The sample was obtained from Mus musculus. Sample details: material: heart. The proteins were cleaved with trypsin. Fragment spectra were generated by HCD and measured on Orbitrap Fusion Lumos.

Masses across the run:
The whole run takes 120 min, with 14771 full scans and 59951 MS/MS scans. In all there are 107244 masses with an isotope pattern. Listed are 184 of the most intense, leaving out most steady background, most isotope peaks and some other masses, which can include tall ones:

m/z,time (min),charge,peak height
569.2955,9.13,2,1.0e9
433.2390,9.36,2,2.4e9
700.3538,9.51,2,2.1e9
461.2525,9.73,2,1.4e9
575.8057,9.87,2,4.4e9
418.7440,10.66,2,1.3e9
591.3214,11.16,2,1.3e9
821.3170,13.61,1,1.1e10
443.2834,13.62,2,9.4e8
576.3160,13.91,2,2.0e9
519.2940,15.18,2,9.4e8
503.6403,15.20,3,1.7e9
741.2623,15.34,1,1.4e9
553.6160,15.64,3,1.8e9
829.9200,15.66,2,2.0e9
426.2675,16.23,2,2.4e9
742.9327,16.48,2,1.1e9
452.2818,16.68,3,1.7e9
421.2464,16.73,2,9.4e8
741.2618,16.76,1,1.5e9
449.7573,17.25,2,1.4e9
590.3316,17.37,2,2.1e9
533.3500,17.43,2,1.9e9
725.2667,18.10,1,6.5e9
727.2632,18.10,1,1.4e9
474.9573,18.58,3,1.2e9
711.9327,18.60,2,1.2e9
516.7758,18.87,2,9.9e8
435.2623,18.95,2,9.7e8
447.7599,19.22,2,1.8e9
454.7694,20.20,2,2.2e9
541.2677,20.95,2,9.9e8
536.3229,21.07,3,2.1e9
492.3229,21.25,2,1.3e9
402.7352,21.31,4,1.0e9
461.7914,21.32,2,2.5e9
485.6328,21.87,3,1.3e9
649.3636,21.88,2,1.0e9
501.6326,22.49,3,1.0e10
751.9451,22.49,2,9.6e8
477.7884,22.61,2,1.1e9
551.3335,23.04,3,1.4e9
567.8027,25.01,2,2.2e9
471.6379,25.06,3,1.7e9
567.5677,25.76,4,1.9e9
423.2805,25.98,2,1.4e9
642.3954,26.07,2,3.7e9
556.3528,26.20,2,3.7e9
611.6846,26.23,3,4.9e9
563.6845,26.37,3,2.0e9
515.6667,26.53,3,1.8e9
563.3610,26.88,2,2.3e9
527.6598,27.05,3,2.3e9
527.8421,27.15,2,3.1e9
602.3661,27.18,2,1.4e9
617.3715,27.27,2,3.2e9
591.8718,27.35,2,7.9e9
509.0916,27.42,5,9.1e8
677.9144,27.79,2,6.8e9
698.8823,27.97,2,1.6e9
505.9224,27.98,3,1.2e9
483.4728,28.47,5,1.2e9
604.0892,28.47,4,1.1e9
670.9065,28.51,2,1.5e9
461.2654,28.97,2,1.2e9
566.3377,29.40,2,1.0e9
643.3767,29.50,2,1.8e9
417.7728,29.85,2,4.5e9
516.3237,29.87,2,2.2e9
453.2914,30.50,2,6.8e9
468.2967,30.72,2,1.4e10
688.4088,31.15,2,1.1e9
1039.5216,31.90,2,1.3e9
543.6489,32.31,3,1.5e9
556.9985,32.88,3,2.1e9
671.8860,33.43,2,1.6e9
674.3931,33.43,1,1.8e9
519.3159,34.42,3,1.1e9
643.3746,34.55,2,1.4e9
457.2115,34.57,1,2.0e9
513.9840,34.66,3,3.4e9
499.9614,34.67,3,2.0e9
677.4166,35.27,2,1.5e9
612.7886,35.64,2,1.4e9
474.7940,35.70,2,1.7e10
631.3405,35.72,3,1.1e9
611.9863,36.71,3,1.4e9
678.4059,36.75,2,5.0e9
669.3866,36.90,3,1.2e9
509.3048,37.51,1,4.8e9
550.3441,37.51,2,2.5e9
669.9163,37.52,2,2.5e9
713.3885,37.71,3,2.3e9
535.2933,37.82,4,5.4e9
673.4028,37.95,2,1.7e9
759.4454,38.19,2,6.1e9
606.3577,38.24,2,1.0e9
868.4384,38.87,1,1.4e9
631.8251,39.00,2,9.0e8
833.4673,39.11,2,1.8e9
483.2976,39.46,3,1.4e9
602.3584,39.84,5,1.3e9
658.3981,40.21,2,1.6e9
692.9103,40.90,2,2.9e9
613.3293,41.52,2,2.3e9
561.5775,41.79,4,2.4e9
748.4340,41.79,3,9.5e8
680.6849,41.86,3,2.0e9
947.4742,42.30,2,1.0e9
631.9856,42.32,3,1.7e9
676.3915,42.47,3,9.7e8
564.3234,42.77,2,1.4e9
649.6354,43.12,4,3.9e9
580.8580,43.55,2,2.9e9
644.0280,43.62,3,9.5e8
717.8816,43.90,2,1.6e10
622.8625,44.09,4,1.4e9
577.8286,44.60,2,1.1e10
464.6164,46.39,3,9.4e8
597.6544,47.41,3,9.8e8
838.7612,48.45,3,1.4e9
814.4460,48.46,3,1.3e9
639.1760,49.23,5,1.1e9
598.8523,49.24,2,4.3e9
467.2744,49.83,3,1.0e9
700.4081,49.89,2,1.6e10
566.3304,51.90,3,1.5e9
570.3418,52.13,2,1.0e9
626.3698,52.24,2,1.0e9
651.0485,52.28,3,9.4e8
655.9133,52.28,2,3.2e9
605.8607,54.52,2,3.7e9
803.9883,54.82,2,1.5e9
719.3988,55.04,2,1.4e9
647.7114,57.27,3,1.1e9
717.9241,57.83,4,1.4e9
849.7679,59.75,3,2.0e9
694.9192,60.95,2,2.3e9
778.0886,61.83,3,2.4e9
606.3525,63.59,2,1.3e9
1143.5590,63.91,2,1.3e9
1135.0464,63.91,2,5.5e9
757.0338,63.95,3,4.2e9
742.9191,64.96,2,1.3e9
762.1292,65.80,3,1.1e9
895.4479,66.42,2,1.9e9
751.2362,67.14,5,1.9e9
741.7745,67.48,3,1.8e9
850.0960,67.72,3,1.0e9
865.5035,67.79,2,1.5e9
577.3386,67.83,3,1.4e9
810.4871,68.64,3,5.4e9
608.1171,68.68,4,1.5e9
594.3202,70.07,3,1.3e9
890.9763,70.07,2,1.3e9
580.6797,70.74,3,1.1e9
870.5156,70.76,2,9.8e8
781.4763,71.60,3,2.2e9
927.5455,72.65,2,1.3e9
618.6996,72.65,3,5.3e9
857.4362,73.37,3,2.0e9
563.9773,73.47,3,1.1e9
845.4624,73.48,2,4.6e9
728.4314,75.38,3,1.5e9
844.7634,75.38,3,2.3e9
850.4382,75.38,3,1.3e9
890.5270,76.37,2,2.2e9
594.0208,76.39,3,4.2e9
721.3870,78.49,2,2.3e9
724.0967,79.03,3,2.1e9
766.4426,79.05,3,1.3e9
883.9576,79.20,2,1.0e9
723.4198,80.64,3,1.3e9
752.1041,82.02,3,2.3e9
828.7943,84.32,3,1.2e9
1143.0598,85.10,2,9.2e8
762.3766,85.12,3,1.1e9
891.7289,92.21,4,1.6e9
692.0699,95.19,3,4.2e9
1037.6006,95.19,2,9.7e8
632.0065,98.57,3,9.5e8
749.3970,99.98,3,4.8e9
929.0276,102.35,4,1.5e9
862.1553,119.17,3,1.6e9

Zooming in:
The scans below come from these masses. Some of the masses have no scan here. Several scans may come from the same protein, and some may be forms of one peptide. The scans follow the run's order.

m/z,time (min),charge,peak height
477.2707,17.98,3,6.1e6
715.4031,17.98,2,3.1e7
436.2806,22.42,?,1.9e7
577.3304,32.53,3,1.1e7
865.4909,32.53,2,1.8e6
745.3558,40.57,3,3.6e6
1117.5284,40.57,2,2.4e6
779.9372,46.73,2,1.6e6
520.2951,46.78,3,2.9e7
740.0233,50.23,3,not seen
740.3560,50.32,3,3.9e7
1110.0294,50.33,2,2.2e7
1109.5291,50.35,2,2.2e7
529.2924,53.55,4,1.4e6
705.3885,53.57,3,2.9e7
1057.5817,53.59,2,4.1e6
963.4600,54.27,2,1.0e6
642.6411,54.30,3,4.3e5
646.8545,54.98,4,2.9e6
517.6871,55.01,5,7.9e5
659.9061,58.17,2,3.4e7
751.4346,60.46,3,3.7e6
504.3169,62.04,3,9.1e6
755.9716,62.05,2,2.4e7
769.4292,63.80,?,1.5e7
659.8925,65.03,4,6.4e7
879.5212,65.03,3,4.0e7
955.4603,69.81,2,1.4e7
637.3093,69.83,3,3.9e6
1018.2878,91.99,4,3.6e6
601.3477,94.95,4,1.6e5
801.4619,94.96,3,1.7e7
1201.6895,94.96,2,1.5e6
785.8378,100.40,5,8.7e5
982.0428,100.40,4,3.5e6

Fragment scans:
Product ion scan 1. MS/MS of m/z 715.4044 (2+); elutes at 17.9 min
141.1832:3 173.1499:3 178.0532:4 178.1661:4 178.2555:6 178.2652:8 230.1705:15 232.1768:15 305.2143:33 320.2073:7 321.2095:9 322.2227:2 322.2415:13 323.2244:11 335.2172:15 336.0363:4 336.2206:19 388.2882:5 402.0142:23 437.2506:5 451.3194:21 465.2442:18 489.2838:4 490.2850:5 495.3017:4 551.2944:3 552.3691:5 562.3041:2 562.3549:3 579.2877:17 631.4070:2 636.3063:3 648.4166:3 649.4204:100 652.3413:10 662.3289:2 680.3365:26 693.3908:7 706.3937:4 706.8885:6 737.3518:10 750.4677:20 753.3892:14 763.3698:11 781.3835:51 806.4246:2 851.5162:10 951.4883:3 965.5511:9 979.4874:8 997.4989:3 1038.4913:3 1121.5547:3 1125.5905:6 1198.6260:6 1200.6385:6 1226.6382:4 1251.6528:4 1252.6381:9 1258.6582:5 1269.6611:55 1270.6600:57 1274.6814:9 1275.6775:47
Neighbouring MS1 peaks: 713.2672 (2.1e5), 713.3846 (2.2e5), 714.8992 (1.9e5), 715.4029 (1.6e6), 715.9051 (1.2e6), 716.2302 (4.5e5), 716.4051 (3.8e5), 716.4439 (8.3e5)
Best hit: (+304.21)-C(+57.02)NTTPTK(+304.21) (confidence 0.99)
From: Titin (Ttn, A2ASS6)
Peak identities:
* 451.3194 = y1
* 552.3691 = y2
* 649.4204 = y3
* 750.4677 = y4
* 851.5162 = y5
* 965.5511 = y6
* 465.2442 = b1
* 579.2877 = b2
* 680.3365 = b3
* 781.3835 = b4
* 979.4874 = b6
* 631.4070 = y3-H2O
* 662.3289 = b3-H2O
* 763.3698 = b4-H2O
* 437.2506 = a1
* 551.2944 = a2
* 652.3413 = a3
* 753.3892 = a4
* 951.4883 = a6
* 706.3937 = p-H2O++
* 706.8885 = p-NH3++
* 305.2143 = whole tag

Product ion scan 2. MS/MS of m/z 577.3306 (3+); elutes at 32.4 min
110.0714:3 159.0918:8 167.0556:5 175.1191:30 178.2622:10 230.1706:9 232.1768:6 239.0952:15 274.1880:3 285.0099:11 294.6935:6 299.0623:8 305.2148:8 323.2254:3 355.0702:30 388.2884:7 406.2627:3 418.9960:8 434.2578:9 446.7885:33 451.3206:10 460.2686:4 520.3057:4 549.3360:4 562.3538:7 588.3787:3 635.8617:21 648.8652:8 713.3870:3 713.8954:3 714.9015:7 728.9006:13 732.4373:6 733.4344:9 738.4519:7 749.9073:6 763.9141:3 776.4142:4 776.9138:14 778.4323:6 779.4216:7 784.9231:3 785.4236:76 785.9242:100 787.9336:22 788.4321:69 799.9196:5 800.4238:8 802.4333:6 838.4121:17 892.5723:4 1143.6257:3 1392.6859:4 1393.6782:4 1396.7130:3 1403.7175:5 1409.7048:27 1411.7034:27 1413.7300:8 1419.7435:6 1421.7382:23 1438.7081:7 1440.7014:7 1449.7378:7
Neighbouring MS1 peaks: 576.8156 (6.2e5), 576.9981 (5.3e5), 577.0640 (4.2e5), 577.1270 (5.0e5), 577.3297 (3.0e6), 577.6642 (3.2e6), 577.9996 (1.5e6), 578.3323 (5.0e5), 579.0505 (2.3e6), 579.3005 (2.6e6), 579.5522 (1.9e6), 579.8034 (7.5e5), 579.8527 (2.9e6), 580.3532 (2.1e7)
Best hit: (+304.21)-ETSTDK(+304.21)WVR (confidence 0.99)
From: Titin (Ttn, A2ASS6)
Peak identities:
* 175.1191 = y1
* 274.1880 = y2
* 460.2686 = y3
* 892.5723 = y4
* 446.7885 = y4++
* 648.8652 = y8++
* 434.2578 = b1
* 838.4121 = b5
* 635.8617 = b6++
* 728.9006 = b7++
* 778.4323 = b8++
* 406.2627 = a1
* 159.0918 = imm(W)
* 305.2148 = whole tag

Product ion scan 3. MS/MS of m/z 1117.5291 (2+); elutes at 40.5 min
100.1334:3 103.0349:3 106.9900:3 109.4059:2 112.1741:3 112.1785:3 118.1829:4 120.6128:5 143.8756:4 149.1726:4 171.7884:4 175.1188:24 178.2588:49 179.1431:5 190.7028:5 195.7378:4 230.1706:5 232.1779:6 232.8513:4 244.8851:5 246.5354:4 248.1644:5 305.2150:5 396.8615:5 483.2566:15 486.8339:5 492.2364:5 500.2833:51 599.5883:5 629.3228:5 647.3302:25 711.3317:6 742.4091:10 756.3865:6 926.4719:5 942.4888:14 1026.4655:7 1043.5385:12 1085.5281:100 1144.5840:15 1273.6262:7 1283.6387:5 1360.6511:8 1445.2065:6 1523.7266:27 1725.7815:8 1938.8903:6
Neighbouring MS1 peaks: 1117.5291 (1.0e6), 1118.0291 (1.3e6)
Best hit: (+304.21)-GM(+15.99)SDYSETTAEIEPVER (confidence 0.99)
From: Titin (Ttn, A2ASS6)
Peak identities:
* 175.1188 = y1
* 500.2833 = y4
* 629.3228 = y5
* 742.4091 = y6
* 942.4888 = y8
* 1043.5385 = y9
* 1144.5840 = y10
* 1273.6262 = y11
* 1360.6511 = y12
* 1523.7266 = y13
* 1725.7815 = y15
* 711.3317 = b4
* 483.2566 = y4-NH3
* 647.3302 = b4-CH4SO
* 1026.4655 = b7-CH4SO
* 1085.5281 = p-CH4SO++
* 305.2150 = whole tag

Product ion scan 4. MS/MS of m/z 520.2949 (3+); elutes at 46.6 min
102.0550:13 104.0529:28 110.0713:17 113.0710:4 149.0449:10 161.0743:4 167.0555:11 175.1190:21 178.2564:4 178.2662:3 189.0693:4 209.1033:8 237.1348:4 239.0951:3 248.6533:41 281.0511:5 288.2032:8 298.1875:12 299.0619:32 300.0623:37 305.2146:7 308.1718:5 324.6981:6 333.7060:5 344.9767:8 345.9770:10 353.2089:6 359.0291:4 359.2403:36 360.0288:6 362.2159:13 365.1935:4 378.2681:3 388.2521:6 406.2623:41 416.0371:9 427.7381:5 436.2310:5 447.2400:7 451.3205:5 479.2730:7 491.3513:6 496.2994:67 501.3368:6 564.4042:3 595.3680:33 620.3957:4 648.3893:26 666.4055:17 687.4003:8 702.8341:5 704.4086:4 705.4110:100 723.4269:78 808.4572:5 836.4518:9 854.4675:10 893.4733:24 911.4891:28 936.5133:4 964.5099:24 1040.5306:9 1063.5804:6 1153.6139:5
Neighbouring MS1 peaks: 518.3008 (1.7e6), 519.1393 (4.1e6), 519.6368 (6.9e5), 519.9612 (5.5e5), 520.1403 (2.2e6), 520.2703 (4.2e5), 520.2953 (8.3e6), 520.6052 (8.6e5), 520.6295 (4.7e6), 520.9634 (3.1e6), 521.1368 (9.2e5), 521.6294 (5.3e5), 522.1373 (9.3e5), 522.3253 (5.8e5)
Best hit: (+304.21)-TLEGMGAVHALR (confidence 0.99)
From: Titin (Ttn, A2ASS6)
Peak identities:
* 175.1190 = y1
* 288.2032 = y2
* 359.2403 = y3
* 496.2994 = y4
* 248.6533 = y4++
* 595.3680 = y5
* 298.1875 = y5++
* 666.4055 = y6
* 333.7060 = y6++
* 723.4269 = y7
* 362.2159 = y7++
* 854.4675 = y8
* 427.7381 = y8++
* 911.4891 = y9
* 1040.5306 = y10
* 1153.6139 = y11
* 406.2623 = b1
* 648.3893 = b3
* 705.4110 = b4
* 836.4518 = b5
* 893.4733 = b6
* 964.5099 = b7
* 1063.5804 = b8
* 479.2730 = y4-NH3
* 501.3368 = b2-H2O
* 687.4003 = b4-H2O
* 378.2681 = a1
* 491.3513 = a2
* 620.3957 = a3
* 808.4572 = a5
* 936.5133 = a7
* 161.0743 = int GM-CO
* 189.0693 = int GM
* 209.1033 = int HA
* 237.1348 = int VH
* 308.1718 = int AVH
* 365.1935 = int GAVH
* 102.0550 = imm(E)
* 104.0529 = imm(M)
* 110.0713 = imm(H)
* 305.2146 = whole tag

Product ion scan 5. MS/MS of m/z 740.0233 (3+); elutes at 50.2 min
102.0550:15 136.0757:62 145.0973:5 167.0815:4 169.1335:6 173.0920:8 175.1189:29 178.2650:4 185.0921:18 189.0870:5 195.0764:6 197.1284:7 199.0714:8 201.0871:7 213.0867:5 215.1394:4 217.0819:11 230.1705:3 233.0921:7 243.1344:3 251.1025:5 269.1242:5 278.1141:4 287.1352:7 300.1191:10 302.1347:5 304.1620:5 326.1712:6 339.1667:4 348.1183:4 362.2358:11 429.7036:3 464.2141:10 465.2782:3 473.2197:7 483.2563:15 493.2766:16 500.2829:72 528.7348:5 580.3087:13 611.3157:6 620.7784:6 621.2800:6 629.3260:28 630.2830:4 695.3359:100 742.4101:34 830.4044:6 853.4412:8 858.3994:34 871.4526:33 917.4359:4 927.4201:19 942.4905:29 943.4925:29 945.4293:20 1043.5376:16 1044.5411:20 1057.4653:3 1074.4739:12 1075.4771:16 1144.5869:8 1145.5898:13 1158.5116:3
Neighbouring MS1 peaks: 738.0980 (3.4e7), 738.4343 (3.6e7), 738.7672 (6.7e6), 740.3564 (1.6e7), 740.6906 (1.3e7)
Against scan 3, the neutral mass is about 16.00 Da lighter. The peaks in common include that scan's y1, y4, y5, y6, y8, y9 and y10. Moved by the same mass: scan 3's b4 to 695.3359.
Best hit: (+304.21)-GMSDYSETTAEIEPVER (confidence 0.99)
From: Titin (Ttn, A2ASS6)
Peak identities:
* 175.1189 = y1
* 304.1620 = y2
* 500.2829 = y4
* 629.3260 = y5
* 742.4101 = y6
* 871.4526 = y7
* 942.4905 = y8
* 1043.5376 = y9
* 1144.5869 = y10
* 362.2358 = b1
* 493.2766 = b2
* 580.3087 = b3
* 695.3359 = b4
* 858.3994 = b5
* 945.4293 = b6
* 1074.4739 = b7
* 287.1352 = y2-NH3
* 483.2563 = y4-NH3
* 611.3157 = y5-H2O
* 853.4412 = y7-H2O
* 927.4201 = b6-H2O
* 465.2782 = a2
* 830.4044 = a5
* 917.4359 = a6
* 145.0973 = int TA-CO
* 169.1335 = int PV-CO
* 173.0920 = int TA
* 189.0870 = int SE-CO
* 197.1284 = int PV
* 199.0714 = int SE-H2O
* 201.0871 = int AE
* 215.1394 = int EI-CO
* 217.0819 = int SE
* 233.0921 = int YS-H2O
* 243.1344 = int EI
* 251.1025 = int YS
* 302.1347 = int TAE
* 326.1712 = int EPV
* 102.0550 = imm(E)
* 136.0757 = imm(Y)
* 943.4925 = y8 iso1
* 1044.5411 = y9 iso1

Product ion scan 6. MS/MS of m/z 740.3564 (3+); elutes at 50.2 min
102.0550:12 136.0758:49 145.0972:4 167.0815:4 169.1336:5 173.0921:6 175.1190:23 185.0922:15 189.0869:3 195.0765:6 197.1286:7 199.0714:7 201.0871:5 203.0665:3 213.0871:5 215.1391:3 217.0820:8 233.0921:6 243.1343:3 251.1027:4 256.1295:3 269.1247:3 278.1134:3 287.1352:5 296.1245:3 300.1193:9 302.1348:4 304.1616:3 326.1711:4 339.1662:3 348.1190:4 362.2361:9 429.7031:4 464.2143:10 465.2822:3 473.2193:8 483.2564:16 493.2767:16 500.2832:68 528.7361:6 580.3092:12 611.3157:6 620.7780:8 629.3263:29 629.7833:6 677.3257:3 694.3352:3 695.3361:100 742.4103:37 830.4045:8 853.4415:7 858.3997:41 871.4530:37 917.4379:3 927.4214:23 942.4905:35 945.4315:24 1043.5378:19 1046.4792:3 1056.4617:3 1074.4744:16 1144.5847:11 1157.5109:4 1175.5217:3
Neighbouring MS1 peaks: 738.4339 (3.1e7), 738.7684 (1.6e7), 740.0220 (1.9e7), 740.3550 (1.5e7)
Best hit: (+304.21)-GMSDYSETTAEIEPVER as its M+1 isotope (confidence 0.99)
From: Titin (Ttn, A2ASS6)
Peak identities:
* 175.1190 = y1
* 304.1616 = y2
* 500.2832 = y4
* 629.3263 = y5
* 742.4103 = y6
* 871.4530 = y7
* 942.4905 = y8
* 1043.5378 = y9
* 1144.5847 = y10
* 362.2361 = b1
* 493.2767 = b2
* 580.3092 = b3
* 695.3361 = b4
* 858.3997 = b5
* 945.4315 = b6
* 1074.4744 = b7
* 1175.5217 = b8
* 287.1352 = y2-NH3
* 483.2564 = y4-NH3
* 611.3157 = y5-H2O
* 853.4415 = y7-H2O
* 677.3257 = b4-H2O
* 927.4214 = b6-H2O
* 1056.4617 = b7-H2O
* 1157.5109 = b8-H2O
* 465.2822 = a2
* 830.4045 = a5
* 917.4379 = a6
* 1046.4792 = a7
* 145.0972 = int TA-CO
* 169.1336 = int PV-CO
* 173.0921 = int TA
* 189.0869 = int SE-CO
* 197.1286 = int PV
* 199.0714 = int SE-H2O
* 201.0871 = int AE
* 203.0665 = int SD
* 215.1391 = int EI-CO
* 217.0820 = int SE
* 233.0921 = int YS-H2O
* 243.1343 = int EI
* 251.1027 = int YS
* 302.1348 = int TAE
* 326.1711 = int EPV
* 102.0550 = imm(E)
* 136.0758 = imm(Y)

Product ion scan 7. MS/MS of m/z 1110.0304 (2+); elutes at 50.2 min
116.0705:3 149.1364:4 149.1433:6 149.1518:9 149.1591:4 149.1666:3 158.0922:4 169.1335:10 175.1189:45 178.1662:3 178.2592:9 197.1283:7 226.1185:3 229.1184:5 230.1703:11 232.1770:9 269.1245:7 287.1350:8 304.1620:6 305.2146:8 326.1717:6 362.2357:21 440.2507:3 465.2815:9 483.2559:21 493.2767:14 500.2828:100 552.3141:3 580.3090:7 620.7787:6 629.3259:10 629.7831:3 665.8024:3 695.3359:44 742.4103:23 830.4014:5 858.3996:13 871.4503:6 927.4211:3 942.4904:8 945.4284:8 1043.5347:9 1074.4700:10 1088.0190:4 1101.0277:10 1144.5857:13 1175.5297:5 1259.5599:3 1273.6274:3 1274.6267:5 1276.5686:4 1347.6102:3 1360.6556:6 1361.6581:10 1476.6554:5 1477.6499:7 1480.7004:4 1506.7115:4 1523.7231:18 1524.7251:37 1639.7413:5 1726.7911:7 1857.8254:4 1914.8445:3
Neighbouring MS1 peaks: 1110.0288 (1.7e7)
Best hit: (+304.21)-GMSDYSETTAEIEPVER as its M+1 isotope (confidence 0.99)
From: Titin (Ttn, A2ASS6)
Peak identities:
* 175.1189 = y1
* 304.1620 = y2
* 500.2828 = y4
* 629.3259 = y5
* 742.4103 = y6
* 871.4503 = y7
* 942.4904 = y8
* 1043.5347 = y9
* 1144.5857 = y10
* 1273.6274 = y11
* 1360.6556 = y12
* 1523.7231 = y13
* 362.2357 = b1
* 493.2767 = b2
* 580.3090 = b3
* 695.3359 = b4
* 858.3996 = b5
* 945.4284 = b6
* 1074.4700 = b7
* 1175.5297 = b8
* 1276.5686 = b9
* 1347.6102 = b10
* 1476.6554 = b11
* 158.0922 = y1-NH3
* 287.1350 = y2-NH3
* 483.2559 = y4-NH3
* 927.4211 = b6-H2O
* 465.2815 = a2
* 552.3141 = a3
* 830.4014 = a5
* 169.1335 = int PV-CO
* 197.1283 = int PV
* 229.1184 = int VE
* 326.1717 = int EPV
* 305.2146 = whole tag
* 1274.6267 = y11 iso1
* 1361.6581 = y12 iso1
* 1477.6499 = b11 iso1
* 1524.7251 = y13 iso1

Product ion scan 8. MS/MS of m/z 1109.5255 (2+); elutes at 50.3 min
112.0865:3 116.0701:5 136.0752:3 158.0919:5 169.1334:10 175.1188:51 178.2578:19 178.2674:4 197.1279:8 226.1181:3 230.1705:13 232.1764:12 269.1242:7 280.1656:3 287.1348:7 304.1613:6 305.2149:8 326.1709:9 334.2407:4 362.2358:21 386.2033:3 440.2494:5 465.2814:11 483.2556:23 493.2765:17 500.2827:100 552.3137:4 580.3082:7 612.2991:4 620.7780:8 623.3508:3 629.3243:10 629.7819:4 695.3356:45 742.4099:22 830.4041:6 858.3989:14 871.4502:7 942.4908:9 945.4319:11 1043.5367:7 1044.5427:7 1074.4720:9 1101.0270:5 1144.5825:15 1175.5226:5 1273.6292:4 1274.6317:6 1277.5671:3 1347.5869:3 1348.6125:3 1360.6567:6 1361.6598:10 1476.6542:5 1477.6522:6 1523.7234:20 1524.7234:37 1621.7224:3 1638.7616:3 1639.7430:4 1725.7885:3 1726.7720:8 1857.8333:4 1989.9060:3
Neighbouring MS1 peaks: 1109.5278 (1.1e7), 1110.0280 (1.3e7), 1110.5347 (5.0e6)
The same neutral mass as scan 5, at another charge and at about the same time. Recurring here: scan 5's y2, y4, y5, y6, y7, y8, y9 and y10.
Best hit: (+304.21)-GMSDYSETTAEIEPVER (confidence 0.99)
From: Titin (Ttn, A2ASS6)
Peak identities:
* 175.1188 = y1
* 304.1613 = y2
* 500.2827 = y4
* 629.3243 = y5
* 742.4099 = y6
* 871.4502 = y7
* 942.4908 = y8
* 1043.5367 = y9
* 1144.5825 = y10
* 1273.6292 = y11
* 1360.6567 = y12
* 1523.7234 = y13
* 1638.7616 = y14
* 1725.7885 = y15
* 362.2358 = b1
* 493.2765 = b2
* 580.3082 = b3
* 695.3356 = b4
* 858.3989 = b5
* 945.4319 = b6
* 1074.4720 = b7
* 1175.5226 = b8
* 1476.6542 = b11
* 158.0919 = y1-NH3
* 287.1348 = y2-NH3
* 386.2033 = y3-NH3
* 483.2556 = y4-NH3
* 612.2991 = y5-NH3
* 1621.7224 = y14-NH3
* 334.2407 = a1
* 465.2814 = a2
* 552.3137 = a3
* 830.4041 = a5
* 169.1334 = int PV-CO
* 197.1279 = int PV
* 326.1709 = int EPV
* 112.0865 = imm(R-NH3)
* 136.0752 = imm(Y)
* 305.2149 = whole tag
* 1044.5427 = y9 iso1
* 1274.6317 = y11 iso1
* 1361.6598 = y12 iso1
* 1477.6522 = b11 iso1

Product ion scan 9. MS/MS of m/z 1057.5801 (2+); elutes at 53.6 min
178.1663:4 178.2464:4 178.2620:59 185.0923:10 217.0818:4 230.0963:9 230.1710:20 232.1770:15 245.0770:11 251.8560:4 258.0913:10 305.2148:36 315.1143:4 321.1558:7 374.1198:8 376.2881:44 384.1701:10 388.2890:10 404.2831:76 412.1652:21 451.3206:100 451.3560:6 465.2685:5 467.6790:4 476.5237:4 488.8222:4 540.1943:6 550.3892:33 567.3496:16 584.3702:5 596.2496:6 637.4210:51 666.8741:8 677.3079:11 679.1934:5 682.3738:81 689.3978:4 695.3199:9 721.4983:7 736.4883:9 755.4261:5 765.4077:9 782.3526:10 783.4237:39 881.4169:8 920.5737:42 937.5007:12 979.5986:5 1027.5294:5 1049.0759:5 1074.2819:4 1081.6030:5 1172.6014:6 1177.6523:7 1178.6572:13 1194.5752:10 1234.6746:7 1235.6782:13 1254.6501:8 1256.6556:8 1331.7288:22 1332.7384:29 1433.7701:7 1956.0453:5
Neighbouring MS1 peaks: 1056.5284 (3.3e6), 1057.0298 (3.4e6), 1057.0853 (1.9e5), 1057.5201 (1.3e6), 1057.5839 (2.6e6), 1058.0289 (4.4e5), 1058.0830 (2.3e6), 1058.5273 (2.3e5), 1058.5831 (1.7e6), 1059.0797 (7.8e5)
Best hit: (+304.21)-VYDTPGPC(+57.02)PSVSVK(+304.21) (confidence 0.99)
From: Titin (Ttn, A2ASS6)
Peak identities:
* 451.3206 = y1
* 550.3892 = y2
* 637.4210 = y3
* 736.4883 = y4
* 920.5737 = y6
* 1177.6523 = y8
* 1234.6746 = y9
* 1331.7288 = y10
* 404.2831 = b1
* 567.3496 = b2
* 682.3738 = b3
* 783.4237 = b4
* 937.5007 = b6
* 1194.5752 = b8
* 765.4077 = b4-H2O
* 376.2881 = a1
* 755.4261 = a4
* 1049.0759 = p-NH3++
* 185.0923 = int PS
* 217.0818 = int DT
* 230.0963 = int PC(+57.02)-CO
* 258.0913 = int PC(+57.02)
* 315.1143 = int GPC(+57.02)
* 412.1652 = int PGPC(+57.02)
* 596.2496 = int PGPC(+57.02)PS
* 305.2148 = whole tag
* 1332.7384 = y10 iso1

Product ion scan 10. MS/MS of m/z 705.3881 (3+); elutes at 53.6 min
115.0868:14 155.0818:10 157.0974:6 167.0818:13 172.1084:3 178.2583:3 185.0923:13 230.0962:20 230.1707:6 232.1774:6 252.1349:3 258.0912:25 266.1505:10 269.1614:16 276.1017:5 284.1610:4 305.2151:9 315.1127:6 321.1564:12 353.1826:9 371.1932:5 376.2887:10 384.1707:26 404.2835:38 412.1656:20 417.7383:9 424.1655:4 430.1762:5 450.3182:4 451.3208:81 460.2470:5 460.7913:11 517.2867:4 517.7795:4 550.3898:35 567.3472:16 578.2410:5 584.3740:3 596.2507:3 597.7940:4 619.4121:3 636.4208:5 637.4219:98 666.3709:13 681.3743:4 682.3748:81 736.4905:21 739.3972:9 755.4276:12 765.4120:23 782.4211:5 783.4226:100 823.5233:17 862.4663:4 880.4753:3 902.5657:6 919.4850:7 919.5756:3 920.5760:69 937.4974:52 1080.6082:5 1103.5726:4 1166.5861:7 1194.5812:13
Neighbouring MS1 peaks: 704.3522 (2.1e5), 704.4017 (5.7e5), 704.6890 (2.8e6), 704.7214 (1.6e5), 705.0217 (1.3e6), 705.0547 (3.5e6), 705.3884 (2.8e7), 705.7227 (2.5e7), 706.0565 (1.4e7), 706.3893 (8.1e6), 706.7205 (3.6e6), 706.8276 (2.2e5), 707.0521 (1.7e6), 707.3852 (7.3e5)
Same neutral mass as scan 9, in a different charge state and at about the same time. Shared peaks include that scan's b4, b6, b8, y1, y2, y3, y4 and y6.
Best hit: (+304.21)-VYDTPGPC(+57.02)PSVSVK(+304.21) (confidence 0.99)
From: Titin (Ttn, A2ASS6)
Peak identities:
* 451.3208 = y1
* 550.3898 = y2
* 637.4219 = y3
* 736.4905 = y4
* 823.5233 = y5
* 920.5760 = y6
* 460.7913 = y6++
* 1080.6082 = y7
* 666.3709 = y10++
* 404.2835 = b1
* 567.3472 = b2
* 682.3748 = b3
* 783.4226 = b4
* 880.4753 = b5
* 937.4974 = b6
* 1194.5812 = b8
* 619.4121 = y3-H2O
* 902.5657 = y6-H2O
* 765.4120 = b4-H2O
* 862.4663 = b5-H2O
* 919.4850 = b6-H2O
* 376.2887 = a1
* 755.4276 = a4
* 1166.5861 = a8
* 155.0818 = int PG
* 157.0974 = int PS-CO
* 167.0818 = int PS-H2O
* 185.0923 = int PS
* 230.0962 = int PC(+57.02)-CO
* 252.1349 = int PGP
* 258.0912 = int PC(+57.02)
* 266.1505 = int PSV-H2O
* 284.1610 = int PSV
* 315.1127 = int GPC(+57.02)
* 353.1826 = int TPGP
* 371.1932 = int PSVS
* 412.1656 = int PGPC(+57.02)
* 596.2507 = int PGPC(+57.02)PS
* 305.2151 = whole tag

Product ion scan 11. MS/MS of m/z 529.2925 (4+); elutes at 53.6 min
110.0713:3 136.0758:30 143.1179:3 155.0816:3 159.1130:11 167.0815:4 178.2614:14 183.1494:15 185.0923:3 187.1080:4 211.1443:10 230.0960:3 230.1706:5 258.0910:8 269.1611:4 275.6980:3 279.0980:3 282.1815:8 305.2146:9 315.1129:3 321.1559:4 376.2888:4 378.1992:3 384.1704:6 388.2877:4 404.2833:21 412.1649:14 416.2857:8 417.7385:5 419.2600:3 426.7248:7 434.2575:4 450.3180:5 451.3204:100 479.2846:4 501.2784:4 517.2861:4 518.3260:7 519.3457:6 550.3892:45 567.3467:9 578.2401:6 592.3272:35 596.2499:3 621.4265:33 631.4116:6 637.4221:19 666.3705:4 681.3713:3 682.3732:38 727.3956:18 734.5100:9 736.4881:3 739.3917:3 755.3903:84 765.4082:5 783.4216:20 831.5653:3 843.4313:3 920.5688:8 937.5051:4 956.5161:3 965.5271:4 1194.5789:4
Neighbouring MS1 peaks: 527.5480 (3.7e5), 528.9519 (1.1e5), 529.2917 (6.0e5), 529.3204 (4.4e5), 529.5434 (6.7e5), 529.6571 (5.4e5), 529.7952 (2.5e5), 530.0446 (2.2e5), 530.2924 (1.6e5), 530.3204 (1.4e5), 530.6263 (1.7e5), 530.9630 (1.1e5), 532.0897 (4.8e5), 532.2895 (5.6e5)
Same neutral mass as scan 10, in a different charge state and at about the same time. The peaks in common include that scan's b4, b8, y1, y2, y3, y4, y6 and y10++.
Best hit: (+304.21)-VYDTPGPC(+57.02)PSVSVK(+304.21) (confidence 0.99)
From: Titin (Ttn, A2ASS6)
Peak identities:
* 451.3204 = y1
* 550.3892 = y2
* 275.6980 = y2++
* 637.4221 = y3
* 736.4881 = y4
* 920.5688 = y6
* 666.3705 = y10++
* 404.2833 = b1
* 567.3467 = b2
* 682.3732 = b3
* 783.4216 = b4
* 1194.5789 = b8
* 765.4082 = b4-H2O
* 376.2888 = a1
* 155.0816 = int PG
* 159.1130 = int SV-CO
* 167.0815 = int PS-H2O
* 185.0923 = int PS
* 187.1080 = int SV
* 230.0960 = int PC(+57.02)-CO
* 258.0910 = int PC(+57.02)
* 279.0980 = int YD
* 315.1129 = int GPC(+57.02)
* 412.1649 = int PGPC(+57.02)
* 596.2499 = int PGPC(+57.02)PS
* 136.0758 = imm(Y)
* 305.2146 = whole tag

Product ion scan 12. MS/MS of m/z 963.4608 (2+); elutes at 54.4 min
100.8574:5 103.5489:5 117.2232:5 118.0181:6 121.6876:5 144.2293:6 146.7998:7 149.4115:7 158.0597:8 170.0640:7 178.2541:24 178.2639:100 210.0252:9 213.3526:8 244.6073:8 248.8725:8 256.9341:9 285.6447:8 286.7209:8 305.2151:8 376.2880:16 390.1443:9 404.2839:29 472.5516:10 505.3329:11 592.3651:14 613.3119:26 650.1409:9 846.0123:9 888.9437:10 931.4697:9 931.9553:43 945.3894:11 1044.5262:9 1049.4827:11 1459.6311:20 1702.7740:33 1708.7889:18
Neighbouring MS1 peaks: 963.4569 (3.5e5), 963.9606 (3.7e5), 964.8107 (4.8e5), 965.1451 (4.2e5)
Best hit: (+304.21)-VTSLM(+15.99)EGC(+57.02)DYQFR (confidence 0.90)
From: Titin (Ttn, A2ASS6)
Peak identities:
* 613.3119 = y4
* 945.3894 = y7
* 404.2839 = b1
* 505.3329 = b2
* 592.3651 = b3
* 376.2880 = a1
* 305.2151 = whole tag

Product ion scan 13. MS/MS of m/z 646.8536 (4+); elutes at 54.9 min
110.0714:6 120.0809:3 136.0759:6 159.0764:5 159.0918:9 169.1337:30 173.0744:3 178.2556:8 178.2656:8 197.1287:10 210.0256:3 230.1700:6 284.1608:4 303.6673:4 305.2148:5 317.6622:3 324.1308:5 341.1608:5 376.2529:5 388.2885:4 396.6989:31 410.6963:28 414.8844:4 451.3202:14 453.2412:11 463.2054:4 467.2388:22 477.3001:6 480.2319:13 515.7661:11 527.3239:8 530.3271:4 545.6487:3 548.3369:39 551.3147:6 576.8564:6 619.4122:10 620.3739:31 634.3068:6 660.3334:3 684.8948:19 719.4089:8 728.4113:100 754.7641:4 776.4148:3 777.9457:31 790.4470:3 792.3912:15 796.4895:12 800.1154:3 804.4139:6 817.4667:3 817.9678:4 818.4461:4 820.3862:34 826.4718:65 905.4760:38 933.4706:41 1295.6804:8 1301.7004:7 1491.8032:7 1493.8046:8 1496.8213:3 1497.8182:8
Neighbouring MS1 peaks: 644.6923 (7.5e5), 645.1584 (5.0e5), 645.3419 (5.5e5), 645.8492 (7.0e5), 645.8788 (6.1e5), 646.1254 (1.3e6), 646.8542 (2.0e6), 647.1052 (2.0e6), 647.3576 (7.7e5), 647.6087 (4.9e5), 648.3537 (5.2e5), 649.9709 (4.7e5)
Best hit: DAHRPGWLPVSESVTRPTFK(+304.21) (confidence 0.99)
From: Titin (Ttn, A2ASS6)
Peak identities:
* 451.3202 = y1
* 796.4895 = y4
* 527.3239 = y6++
* 576.8564 = y7++
* 620.3739 = y8++
* 684.8948 = y9++
* 728.4113 = y10++
* 777.9457 = y11++
* 826.4718 = y12++
* 551.3147 = y12+++
* 800.1154 = y18+++
* 324.1308 = b3
* 480.2319 = b4
* 634.3068 = b6
* 820.3862 = b7
* 410.6963 = b7++
* 933.4706 = b8
* 467.2388 = b8++
* 515.7661 = b9++
* 719.4089 = y10-H2O++
* 817.4667 = y12-H2O++
* 463.2054 = b4-NH3
* 159.0764 = a2
* 792.3912 = a7
* 905.4760 = a8
* 169.1337 = int PV-CO
* 197.1287 = int PV
* 284.1608 = int PVS
* 341.1608 = int PGW
* 110.0714 = imm(H)
* 120.0809 = imm(F)
* 159.0918 = imm(W)
* 305.2148 = whole tag
* 817.9678 = y12-H2O++ iso1

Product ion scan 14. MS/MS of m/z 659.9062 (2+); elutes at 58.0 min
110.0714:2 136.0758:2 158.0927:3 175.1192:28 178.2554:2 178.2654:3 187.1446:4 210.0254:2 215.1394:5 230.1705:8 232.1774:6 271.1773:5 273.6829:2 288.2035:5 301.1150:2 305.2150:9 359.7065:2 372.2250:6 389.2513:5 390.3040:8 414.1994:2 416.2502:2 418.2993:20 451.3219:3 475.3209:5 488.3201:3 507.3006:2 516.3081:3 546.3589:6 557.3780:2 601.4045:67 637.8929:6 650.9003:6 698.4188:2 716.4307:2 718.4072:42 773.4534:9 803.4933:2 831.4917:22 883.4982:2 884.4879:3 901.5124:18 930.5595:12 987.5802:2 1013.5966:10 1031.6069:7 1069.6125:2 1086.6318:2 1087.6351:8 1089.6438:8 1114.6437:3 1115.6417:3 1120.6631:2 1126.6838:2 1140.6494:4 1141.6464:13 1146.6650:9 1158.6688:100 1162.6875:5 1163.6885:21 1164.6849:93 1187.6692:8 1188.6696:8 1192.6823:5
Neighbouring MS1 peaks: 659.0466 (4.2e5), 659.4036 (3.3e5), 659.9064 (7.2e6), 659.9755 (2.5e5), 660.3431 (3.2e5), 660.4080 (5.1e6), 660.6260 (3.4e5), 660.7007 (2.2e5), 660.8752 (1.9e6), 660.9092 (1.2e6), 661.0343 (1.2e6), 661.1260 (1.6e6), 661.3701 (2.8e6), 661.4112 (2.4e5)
Best hit: (+304.21)-LQGDLVTIR (confidence 0.99)
From: Titin (Ttn, A2ASS6)
Peak identities:
* 175.1192 = y1
* 288.2035 = y2
* 389.2513 = y3
* 488.3201 = y4
* 601.4045 = y5
* 716.4307 = y6
* 773.4534 = y7
* 901.5124 = y8
* 418.2993 = b1
* 546.3589 = b2
* 718.4072 = b4
* 831.4917 = b5
* 930.5595 = b6
* 1031.6069 = b7
* 158.0927 = y1-NH3
* 271.1773 = y2-NH3
* 372.2250 = y3-NH3
* 698.4188 = y6-H2O
* 883.4982 = y8-H2O
* 884.4879 = y8-NH3
* 1013.5966 = b7-H2O
* 1126.6838 = b8-H2O
* 390.3040 = a1
* 803.4933 = a5
* 650.9003 = p-H2O++
* 187.1446 = int TI-CO
* 215.1394 = int TI
* 301.1150 = int QGD
* 414.1994 = int QGDL
* 305.2150 = whole tag

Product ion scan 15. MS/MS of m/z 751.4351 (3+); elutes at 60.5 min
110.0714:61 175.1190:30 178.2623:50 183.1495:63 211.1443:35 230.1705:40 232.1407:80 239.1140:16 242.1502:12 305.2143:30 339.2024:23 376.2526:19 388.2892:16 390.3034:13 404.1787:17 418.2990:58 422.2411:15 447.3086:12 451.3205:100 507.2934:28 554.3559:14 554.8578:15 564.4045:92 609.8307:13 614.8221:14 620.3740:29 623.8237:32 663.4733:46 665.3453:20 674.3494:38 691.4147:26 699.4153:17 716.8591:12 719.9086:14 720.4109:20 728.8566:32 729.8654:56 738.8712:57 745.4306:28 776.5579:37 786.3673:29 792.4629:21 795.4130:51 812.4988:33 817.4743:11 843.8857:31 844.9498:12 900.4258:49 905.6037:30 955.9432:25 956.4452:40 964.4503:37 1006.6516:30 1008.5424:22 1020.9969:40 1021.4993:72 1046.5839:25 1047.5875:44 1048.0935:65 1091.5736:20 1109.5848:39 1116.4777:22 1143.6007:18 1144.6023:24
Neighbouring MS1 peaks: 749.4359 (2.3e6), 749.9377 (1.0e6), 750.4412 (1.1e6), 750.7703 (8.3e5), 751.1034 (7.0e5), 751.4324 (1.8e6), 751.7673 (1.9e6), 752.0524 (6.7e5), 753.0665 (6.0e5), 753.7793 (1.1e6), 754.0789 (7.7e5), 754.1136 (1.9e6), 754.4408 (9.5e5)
Best hit: (+304.21)-AMIATSETHTELVIK(+304.21) (confidence 0.99)
From: Titin (Ttn, A2ASS6)
Peak identities:
* 451.3205 = y1
* 564.4045 = y2
* 663.4733 = y3
* 776.5579 = y4
* 905.6037 = y5
* 1006.6516 = y6
* 376.2526 = b1
* 507.2934 = b2
* 620.3740 = b3
* 691.4147 = b4
* 792.4629 = b5
* 1008.5424 = b7
* 1109.5848 = b8
* 623.8237 = b9++
* 674.3494 = b10++
* 738.8712 = b11++
* 795.4130 = b12++
* 844.9498 = b13++
* 1091.5736 = b8-H2O
* 614.8221 = b9-H2O++
* 665.3453 = b10-H2O++
* 729.8654 = b11-H2O++
* 745.4306 = p-H2O+++
* 239.1140 = int TH
* 110.0714 = imm(H)
* 305.2143 = whole tag

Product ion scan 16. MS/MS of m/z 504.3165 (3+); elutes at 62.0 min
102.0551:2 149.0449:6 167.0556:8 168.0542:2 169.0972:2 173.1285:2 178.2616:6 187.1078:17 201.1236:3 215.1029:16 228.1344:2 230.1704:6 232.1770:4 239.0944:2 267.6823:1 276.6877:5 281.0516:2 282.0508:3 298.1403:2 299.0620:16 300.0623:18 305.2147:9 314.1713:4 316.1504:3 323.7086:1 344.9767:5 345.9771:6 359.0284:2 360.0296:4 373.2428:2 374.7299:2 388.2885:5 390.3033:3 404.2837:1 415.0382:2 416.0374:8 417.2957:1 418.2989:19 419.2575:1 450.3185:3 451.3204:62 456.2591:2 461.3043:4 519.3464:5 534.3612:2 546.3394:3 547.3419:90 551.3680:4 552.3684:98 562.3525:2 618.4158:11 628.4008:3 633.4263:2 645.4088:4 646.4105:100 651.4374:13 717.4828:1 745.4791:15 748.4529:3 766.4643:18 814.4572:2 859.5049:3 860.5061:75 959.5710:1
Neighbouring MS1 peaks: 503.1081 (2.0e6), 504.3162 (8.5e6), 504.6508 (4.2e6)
Best hit: (+304.21)-LEVVDVTK(+304.21) (confidence 0.99)
From: Titin (Ttn, A2ASS6)
Peak identities:
* 451.3204 = y1
* 552.3684 = y2
* 276.6877 = y2++
* 651.4374 = y3
* 766.4643 = y4
* 418.2989 = b1
* 547.3419 = b2
* 646.4105 = b3
* 745.4791 = b4
* 860.5061 = b5
* 959.5710 = b6
* 534.3612 = y2-H2O
* 267.6823 = y2-H2O++
* 633.4263 = y3-H2O
* 748.4529 = y4-H2O
* 374.7299 = y4-H2O++
* 628.4008 = b3-H2O
* 390.3033 = a1
* 519.3464 = a2
* 618.4158 = a3
* 717.4828 = a4
* 173.1285 = int VT-CO
* 187.1078 = int VD-CO
* 201.1236 = int VT
* 215.1029 = int VD
* 298.1403 = int DVT-H2O
* 314.1713 = int VVD
* 316.1504 = int DVT
* 102.0551 = imm(E)
* 305.2147 = whole tag

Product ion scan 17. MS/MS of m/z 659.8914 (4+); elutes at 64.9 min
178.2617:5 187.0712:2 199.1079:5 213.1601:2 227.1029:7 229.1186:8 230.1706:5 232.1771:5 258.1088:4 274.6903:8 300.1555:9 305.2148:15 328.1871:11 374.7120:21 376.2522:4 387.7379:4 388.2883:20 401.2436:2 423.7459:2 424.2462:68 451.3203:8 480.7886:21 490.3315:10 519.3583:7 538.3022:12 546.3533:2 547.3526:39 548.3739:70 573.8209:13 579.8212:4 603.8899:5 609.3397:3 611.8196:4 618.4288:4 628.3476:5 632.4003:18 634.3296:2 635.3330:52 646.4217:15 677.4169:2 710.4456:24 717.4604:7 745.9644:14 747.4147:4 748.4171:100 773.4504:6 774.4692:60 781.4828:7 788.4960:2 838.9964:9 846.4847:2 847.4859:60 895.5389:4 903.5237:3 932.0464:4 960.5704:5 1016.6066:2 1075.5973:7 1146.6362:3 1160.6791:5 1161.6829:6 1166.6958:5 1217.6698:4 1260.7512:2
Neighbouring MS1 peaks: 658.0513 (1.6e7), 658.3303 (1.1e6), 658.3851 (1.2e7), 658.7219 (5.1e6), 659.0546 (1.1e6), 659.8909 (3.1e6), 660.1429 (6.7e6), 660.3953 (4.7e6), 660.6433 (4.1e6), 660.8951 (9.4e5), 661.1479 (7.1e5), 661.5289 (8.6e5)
Best hit: (+304.21)-AGSDLVLDAAVGGK(+304.21)PEPK(+304.21) (confidence 0.99)
From: Titin (Ttn, A2ASS6)
Peak identities:
* 451.3203 = y1
* 548.3739 = y2
* 274.6903 = y2++
* 677.4169 = y3
* 774.4692 = y4
* 387.7379 = y4++
* 603.8899 = y5++
* 632.4003 = y6++
* 710.4456 = y8++
* 745.9644 = y9++
* 781.4828 = y10++
* 838.9964 = y11++
* 895.5389 = y12++
* 376.2522 = b1
* 635.3330 = b4
* 748.4171 = b5
* 847.4859 = b6
* 960.5704 = b7
* 1075.5973 = b8
* 1146.6362 = b9
* 1217.6698 = b10
* 932.0464 = b14++
* 187.0712 = int DA
* 199.1079 = int PE-CO
* 213.1601 = int LV
* 227.1029 = int PE
* 229.1186 = int DL
* 258.1088 = int DAA
* 300.1555 = int LDA
* 328.1871 = int DLV
* 490.3315 = int GK(+304.21)
* 547.3526 = int GGK(+304.21)
* 646.4217 = int VGGK(+304.21)
* 305.2148 = whole tag

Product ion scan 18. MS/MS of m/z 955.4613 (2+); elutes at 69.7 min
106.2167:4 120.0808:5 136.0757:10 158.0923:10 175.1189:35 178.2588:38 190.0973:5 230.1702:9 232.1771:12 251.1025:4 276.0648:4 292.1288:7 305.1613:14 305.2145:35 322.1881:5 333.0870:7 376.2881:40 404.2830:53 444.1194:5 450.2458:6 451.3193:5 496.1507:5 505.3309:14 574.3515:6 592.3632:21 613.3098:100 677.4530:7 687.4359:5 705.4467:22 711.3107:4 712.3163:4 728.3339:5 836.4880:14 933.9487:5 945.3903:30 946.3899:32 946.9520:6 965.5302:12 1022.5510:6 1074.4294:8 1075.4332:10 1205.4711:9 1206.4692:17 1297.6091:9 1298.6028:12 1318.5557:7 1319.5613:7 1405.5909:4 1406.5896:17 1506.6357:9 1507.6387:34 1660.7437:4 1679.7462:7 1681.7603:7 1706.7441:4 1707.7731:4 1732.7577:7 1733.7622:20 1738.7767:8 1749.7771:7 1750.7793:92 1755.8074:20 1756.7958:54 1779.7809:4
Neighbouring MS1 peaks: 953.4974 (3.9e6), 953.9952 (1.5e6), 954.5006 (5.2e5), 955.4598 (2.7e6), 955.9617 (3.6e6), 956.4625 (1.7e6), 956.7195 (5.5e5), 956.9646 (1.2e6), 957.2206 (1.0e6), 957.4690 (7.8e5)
Against scan 12, this peptide measures about 16.00 Da lighter. Shared peaks include that scan's b1, b2, b3, y4 and y7.
Best hit: (+304.21)-VTSLMEGC(+57.02)DYQFR (confidence 0.99)
From: Titin (Ttn, A2ASS6)
Peak identities:
* 175.1189 = y1
* 322.1881 = y2
* 450.2458 = y3
* 613.3098 = y4
* 728.3339 = y5
* 945.3903 = y7
* 1074.4294 = y8
* 1205.4711 = y9
* 1318.5557 = y10
* 1405.5909 = y11
* 1506.6357 = y12
* 404.2830 = b1
* 505.3309 = b2
* 592.3632 = b3
* 705.4467 = b4
* 836.4880 = b5
* 965.5302 = b6
* 1022.5510 = b7
* 1297.6091 = b9
* 158.0923 = y1-NH3
* 305.1613 = y2-NH3
* 711.3107 = y5-NH3
* 574.3515 = b3-H2O
* 687.4359 = b4-H2O
* 376.2881 = a1
* 677.4530 = a4
* 946.9520 = p-NH3++
* 276.0648 = int C(+57.02)D
* 292.1288 = int YQ
* 333.0870 = int GC(+57.02)D
* 496.1507 = int GC(+57.02)DY
* 120.0808 = imm(F)
* 136.0757 = imm(Y)
* 305.2145 = whole tag
* 946.3899 = y7 iso1
* 1075.4332 = y8 iso1
* 1298.6028 = b9 iso1
* 1319.5613 = y10 iso1

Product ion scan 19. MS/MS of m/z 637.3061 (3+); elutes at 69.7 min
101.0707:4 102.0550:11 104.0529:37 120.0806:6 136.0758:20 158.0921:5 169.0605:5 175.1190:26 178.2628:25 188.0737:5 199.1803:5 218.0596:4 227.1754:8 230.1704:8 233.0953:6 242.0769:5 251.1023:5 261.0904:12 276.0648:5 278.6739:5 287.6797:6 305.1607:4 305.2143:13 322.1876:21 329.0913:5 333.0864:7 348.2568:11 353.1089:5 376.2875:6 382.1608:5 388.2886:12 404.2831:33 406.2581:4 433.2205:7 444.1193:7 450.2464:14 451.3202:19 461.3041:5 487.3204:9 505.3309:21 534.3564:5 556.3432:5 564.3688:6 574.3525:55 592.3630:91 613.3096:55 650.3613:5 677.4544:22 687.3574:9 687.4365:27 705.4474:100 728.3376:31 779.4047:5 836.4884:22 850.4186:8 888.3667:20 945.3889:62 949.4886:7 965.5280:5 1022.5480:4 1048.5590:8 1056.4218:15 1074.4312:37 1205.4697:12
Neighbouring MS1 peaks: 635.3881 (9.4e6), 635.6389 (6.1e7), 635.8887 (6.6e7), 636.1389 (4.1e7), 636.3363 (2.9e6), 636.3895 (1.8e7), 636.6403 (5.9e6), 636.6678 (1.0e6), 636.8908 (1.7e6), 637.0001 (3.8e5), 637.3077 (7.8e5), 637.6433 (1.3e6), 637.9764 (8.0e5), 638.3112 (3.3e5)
The same neutral mass as scan 18, at another charge and at about the same time. Shared peaks include that scan's y1, y2, y3, y4, y5, y7, y8 and y9.
Best hit: (+304.21)-VTSLMEGC(+57.02)DYQFR (confidence 0.90)
From: Titin (Ttn, A2ASS6)
Peak identities:
* 175.1190 = y1
* 322.1876 = y2
* 450.2464 = y3
* 613.3096 = y4
* 728.3376 = y5
* 888.3667 = y6
* 945.3889 = y7
* 1074.4312 = y8
* 1205.4697 = y9
* 404.2831 = b1
* 505.3309 = b2
* 592.3630 = b3
* 705.4474 = b4
* 836.4884 = b5
* 965.5280 = b6
* 1022.5480 = b7
* 158.0921 = y1-NH3
* 305.1607 = y2-NH3
* 433.2205 = y3-NH3
* 1056.4218 = y8-H2O
* 487.3204 = b2-H2O
* 574.3525 = b3-H2O
* 687.4365 = b4-H2O
* 376.2875 = a1
* 564.3688 = a3
* 677.4544 = a4
* 218.0596 = int GC(+57.02)
* 233.0953 = int ME-CO
* 261.0904 = int ME
* 276.0648 = int C(+57.02)D
* 333.0864 = int GC(+57.02)D
* 101.0707 = imm(Q)
* 102.0550 = imm(E)
* 104.0529 = imm(M)
* 120.0806 = imm(F)
* 136.0758 = imm(Y)
* 305.2143 = whole tag

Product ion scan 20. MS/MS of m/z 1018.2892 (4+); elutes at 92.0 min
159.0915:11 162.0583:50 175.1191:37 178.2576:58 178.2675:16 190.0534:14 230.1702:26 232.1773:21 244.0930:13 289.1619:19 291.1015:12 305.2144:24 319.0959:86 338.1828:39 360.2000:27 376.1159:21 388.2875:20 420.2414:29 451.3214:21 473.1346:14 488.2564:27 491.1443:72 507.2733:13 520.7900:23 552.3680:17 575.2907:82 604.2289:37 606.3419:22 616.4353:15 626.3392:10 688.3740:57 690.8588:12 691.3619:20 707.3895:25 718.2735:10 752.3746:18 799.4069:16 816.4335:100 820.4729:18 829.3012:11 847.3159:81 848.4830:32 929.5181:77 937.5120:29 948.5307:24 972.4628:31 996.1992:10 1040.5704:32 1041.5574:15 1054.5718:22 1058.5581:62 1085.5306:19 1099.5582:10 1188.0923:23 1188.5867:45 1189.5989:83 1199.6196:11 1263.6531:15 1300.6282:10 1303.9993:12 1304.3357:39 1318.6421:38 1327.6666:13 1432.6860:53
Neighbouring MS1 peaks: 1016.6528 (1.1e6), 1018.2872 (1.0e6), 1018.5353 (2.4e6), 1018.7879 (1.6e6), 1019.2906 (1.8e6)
Best hit: (+304.21)-DSVTLQWEK(+304.21)PEC(+57.02)DGGK(+304.21)EILGYWVEYR (confidence 0.99)
From: Titin (Ttn, A2ASS6)
Peak identities:
* 175.1191 = y1
* 338.1828 = y2
* 752.3746 = y5
* 972.4628 = y7
* 1327.6666 = y10
* 937.5120 = y13++
* 1188.0923 = y17++
* 420.2414 = b1
* 507.2733 = b2
* 606.3419 = b3
* 707.3895 = b4
* 820.4729 = b5
* 948.5307 = b6
* 1263.6531 = b8
* 848.4830 = b9++
* 159.0915 = imm(W)
* 305.2144 = whole tag
* 1188.5867 = y17++ iso1

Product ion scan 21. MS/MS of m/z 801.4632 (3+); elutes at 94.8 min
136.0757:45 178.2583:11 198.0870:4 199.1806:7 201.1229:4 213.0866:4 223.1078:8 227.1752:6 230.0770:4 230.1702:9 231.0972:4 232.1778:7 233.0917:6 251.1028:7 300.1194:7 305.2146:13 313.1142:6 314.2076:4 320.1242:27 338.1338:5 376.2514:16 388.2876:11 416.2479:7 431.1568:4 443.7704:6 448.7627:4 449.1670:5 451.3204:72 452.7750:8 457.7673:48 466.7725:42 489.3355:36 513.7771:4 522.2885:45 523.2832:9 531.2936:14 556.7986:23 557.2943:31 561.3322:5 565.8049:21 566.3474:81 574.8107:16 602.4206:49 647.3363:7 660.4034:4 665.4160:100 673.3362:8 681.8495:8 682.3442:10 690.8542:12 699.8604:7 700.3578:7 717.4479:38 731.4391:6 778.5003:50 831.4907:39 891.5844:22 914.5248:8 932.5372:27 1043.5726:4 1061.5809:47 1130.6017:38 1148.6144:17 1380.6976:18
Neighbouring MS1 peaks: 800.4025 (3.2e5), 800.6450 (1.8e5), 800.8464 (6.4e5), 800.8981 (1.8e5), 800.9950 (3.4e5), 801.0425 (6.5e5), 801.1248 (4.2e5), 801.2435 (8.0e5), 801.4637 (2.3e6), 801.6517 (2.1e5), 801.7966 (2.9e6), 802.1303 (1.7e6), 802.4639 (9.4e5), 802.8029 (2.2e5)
Best hit: (+304.21)-AIIDNTESYSLLIVDK(+304.21) (confidence 0.99)
From: Titin (Ttn, A2ASS6)
Peak identities:
* 451.3204 = y1
* 566.3474 = y2
* 665.4160 = y3
* 778.5003 = y4
* 891.5844 = y5
* 376.2514 = b1
* 489.3355 = b2
* 602.4206 = b3
* 717.4479 = b4
* 831.4907 = b5
* 932.5372 = b6
* 1061.5809 = b7
* 1148.6144 = b8
* 914.5248 = b6-H2O
* 1043.5726 = b7-H2O
* 1130.6017 = b8-H2O
* 1380.6976 = b10-H2O
* 199.1806 = int II-CO
* 201.1229 = int SL
* 213.0866 = int TE-H2O
* 223.1078 = int SY-CO
* 227.1752 = int II
* 230.0770 = int DN
* 231.0972 = int TE
* 233.0917 = int SY-H2O
* 251.1028 = int SY
* 314.2076 = int SLL
* 320.1242 = int SYS-H2O
* 338.1338 = int SYS
* 136.0757 = imm(Y)
* 305.2146 = whole tag

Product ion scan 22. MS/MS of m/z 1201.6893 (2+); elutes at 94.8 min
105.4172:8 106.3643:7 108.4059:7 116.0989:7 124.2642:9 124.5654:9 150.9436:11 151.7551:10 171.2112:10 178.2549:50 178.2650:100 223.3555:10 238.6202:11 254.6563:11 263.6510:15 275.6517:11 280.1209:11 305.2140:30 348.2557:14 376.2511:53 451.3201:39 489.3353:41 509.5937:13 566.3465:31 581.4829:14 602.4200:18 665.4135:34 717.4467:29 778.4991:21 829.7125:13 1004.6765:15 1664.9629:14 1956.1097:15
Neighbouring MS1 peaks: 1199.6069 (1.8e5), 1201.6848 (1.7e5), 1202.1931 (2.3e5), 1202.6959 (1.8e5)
Same neutral mass as scan 21, in a different charge state and at about the same time. Recurring here: that scan's b1, b2, b3, b4, y1, y2, y3 and y4.
Best hit: (+304.21)-AIIDNTESYSLLIVDK(+304.21) (confidence 0.99)
From: Titin (Ttn, A2ASS6)
Peak identities:
* 451.3201 = y1
* 566.3465 = y2
* 665.4135 = y3
* 778.4991 = y4
* 1004.6765 = y6
* 376.2511 = b1
* 489.3353 = b2
* 602.4200 = b3
* 717.4467 = b4
* 348.2557 = a1
* 305.2140 = whole tag

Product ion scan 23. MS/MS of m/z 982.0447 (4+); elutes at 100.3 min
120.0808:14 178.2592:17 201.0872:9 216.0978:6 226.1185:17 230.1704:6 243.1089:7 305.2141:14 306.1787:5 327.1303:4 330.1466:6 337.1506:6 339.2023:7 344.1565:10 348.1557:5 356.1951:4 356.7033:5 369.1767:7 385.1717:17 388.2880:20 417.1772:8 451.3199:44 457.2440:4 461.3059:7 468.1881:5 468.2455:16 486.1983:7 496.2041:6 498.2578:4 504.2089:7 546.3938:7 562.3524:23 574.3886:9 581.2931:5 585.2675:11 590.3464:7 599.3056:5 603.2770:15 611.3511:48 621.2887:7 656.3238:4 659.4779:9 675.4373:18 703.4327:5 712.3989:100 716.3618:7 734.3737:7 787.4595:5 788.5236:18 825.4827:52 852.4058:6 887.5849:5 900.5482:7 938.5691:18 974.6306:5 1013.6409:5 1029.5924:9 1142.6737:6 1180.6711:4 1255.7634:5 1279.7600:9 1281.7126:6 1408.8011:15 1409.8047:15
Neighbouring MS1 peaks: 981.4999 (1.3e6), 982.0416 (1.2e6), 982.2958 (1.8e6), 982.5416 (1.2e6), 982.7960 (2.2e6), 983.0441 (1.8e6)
Best hit: EAFSSVIIK(+304.21)EPQIEPTADLTGITNQLITC(+57.02)K(+304.21) (confidence 0.90)
From: Titin (Ttn, A2ASS6)
Peak identities:
* 451.3199 = y1
* 611.3511 = y2
* 306.1787 = y2++
* 712.3989 = y3
* 356.7033 = y3++
* 825.4827 = y4
* 938.5691 = y5
* 1180.6711 = y7
* 1281.7126 = y8
* 201.0872 = b2
* 348.1557 = b3
* 621.2887 = b6
* 734.3737 = b7
* 1279.7600 = b9
* 1408.8011 = b10
* 330.1466 = b3-H2O
* 417.1772 = b4-H2O
* 504.2089 = b5-H2O
* 603.2770 = b6-H2O
* 716.3618 = b7-H2O
* 216.0978 = int TN
* 226.1185 = int PQ
* 243.1089 = int NQ
* 339.2023 = int PQI
* 344.1565 = int TNQ
* 356.1951 = int NQL
* 385.1717 = int PTAD
* 457.2440 = int ITNQ
* 468.2455 = int EPQI
* 498.2578 = int PTADL
* 546.3938 = int IK(+304.21)
* 562.3524 = int K(+304.21)E
* 599.3056 = int PTADLT
* 659.4779 = int IIK(+304.21)
* 675.4373 = int IK(+304.21)E
* 787.4595 = int K(+304.21)EPQ
* 788.5236 = int IIK(+304.21)E
* 120.0808 = imm(F)
* 305.2141 = whole tag
* 1409.8047 = b10 iso1

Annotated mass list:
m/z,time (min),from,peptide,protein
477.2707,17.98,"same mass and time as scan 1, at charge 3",(+304.21)-C(+57.02)NTTPTK(+304.21),Ttn
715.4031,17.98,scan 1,(+304.21)-C(+57.02)NTTPTK(+304.21),Ttn
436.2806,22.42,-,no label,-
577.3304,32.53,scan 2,(+304.21)-ETSTDK(+304.21)WVR,Ttn
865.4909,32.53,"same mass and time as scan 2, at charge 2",(+304.21)-ETSTDK(+304.21)WVR,Ttn
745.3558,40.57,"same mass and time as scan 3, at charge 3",(+304.21)-GM(+15.99)SDYSETTAEIEPVER,Ttn
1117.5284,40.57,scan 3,(+304.21)-GM(+15.99)SDYSETTAEIEPVER,Ttn
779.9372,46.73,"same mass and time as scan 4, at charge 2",(+304.21)-TLEGMGAVHALR,Ttn
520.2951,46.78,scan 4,(+304.21)-TLEGMGAVHALR,Ttn
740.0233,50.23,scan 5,(+304.21)-GMSDYSETTAEIEPVER,Ttn
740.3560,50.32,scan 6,(+304.21)-GMSDYSETTAEIEPVER as its M+1 isotope,Ttn
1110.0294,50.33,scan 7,(+304.21)-GMSDYSETTAEIEPVER as its M+1 isotope,Ttn
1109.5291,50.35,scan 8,(+304.21)-GMSDYSETTAEIEPVER,Ttn
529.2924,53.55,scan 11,(+304.21)-VYDTPGPC(+57.02)PSVSVK(+304.21),Ttn
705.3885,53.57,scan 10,(+304.21)-VYDTPGPC(+57.02)PSVSVK(+304.21),Ttn
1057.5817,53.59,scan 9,(+304.21)-VYDTPGPC(+57.02)PSVSVK(+304.21),Ttn
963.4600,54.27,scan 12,(+304.21)-VTSLM(+15.99)EGC(+57.02)DYQFR,Ttn
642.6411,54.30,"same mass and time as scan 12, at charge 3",(+304.21)-VTSLM(+15.99)EGC(+57.02)DYQFR,Ttn
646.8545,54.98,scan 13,DAHRPGWLPVSESVTRPTFK(+304.21),Ttn
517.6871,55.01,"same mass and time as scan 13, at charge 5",DAHRPGWLPVSESVTRPTFK(+304.21),Ttn
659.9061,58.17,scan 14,(+304.21)-LQGDLVTIR,Ttn
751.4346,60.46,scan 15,(+304.21)-AMIATSETHTELVIK(+304.21),Ttn
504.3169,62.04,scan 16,(+304.21)-LEVVDVTK(+304.21),Ttn
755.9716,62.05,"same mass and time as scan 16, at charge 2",(+304.21)-LEVVDVTK(+304.21),Ttn
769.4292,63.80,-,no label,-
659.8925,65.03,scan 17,(+304.21)-AGSDLVLDAAVGGK(+304.21)PEPK(+304.21),Ttn
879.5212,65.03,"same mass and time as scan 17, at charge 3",(+304.21)-AGSDLVLDAAVGGK(+304.21)PEPK(+304.21),Ttn
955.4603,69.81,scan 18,(+304.21)-VTSLMEGC(+57.02)DYQFR,Ttn
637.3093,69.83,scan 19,(+304.21)-VTSLMEGC(+57.02)DYQFR,Ttn
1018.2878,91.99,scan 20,(+304.21)-DSVTLQWEK(+304.21)PEC(+57.02)DGGK(+304.21)EILGYWVEYR,Ttn
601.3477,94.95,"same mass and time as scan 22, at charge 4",(+304.21)-AIIDNTESYSLLIVDK(+304.21),Ttn
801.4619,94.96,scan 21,(+304.21)-AIIDNTESYSLLIVDK(+304.21),Ttn
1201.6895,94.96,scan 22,(+304.21)-AIIDNTESYSLLIVDK(+304.21),Ttn
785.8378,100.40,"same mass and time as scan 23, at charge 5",EAFSSVIIK(+304.21)EPQIEPTADLTGITNQLITC(+57.02)K(+304.21),Ttn
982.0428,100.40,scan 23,EAFSSVIIK(+304.21)EPQIEPTADLTGITNQLITC(+57.02)K(+304.21),Ttn

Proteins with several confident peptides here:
- Scans 1, 2, 3, 4, 5, 6, 7, 8, 9, 10, 11, 12, 13, 14, 15, 16, 17, 18, 19, 20, 21, 22 and 23: 14 peptides of Titin (Ttn, A2ASS6). These scans cover residues 30420-30449, 30841-30867, 31091-31103, 31213-31229, 31280-31295, 31323-31336, 31430-31437, 31662-31681, 31871-31877, 31970-31984, 32159-32167, 32234-32259 and 32819-32830 of its 35213 residues.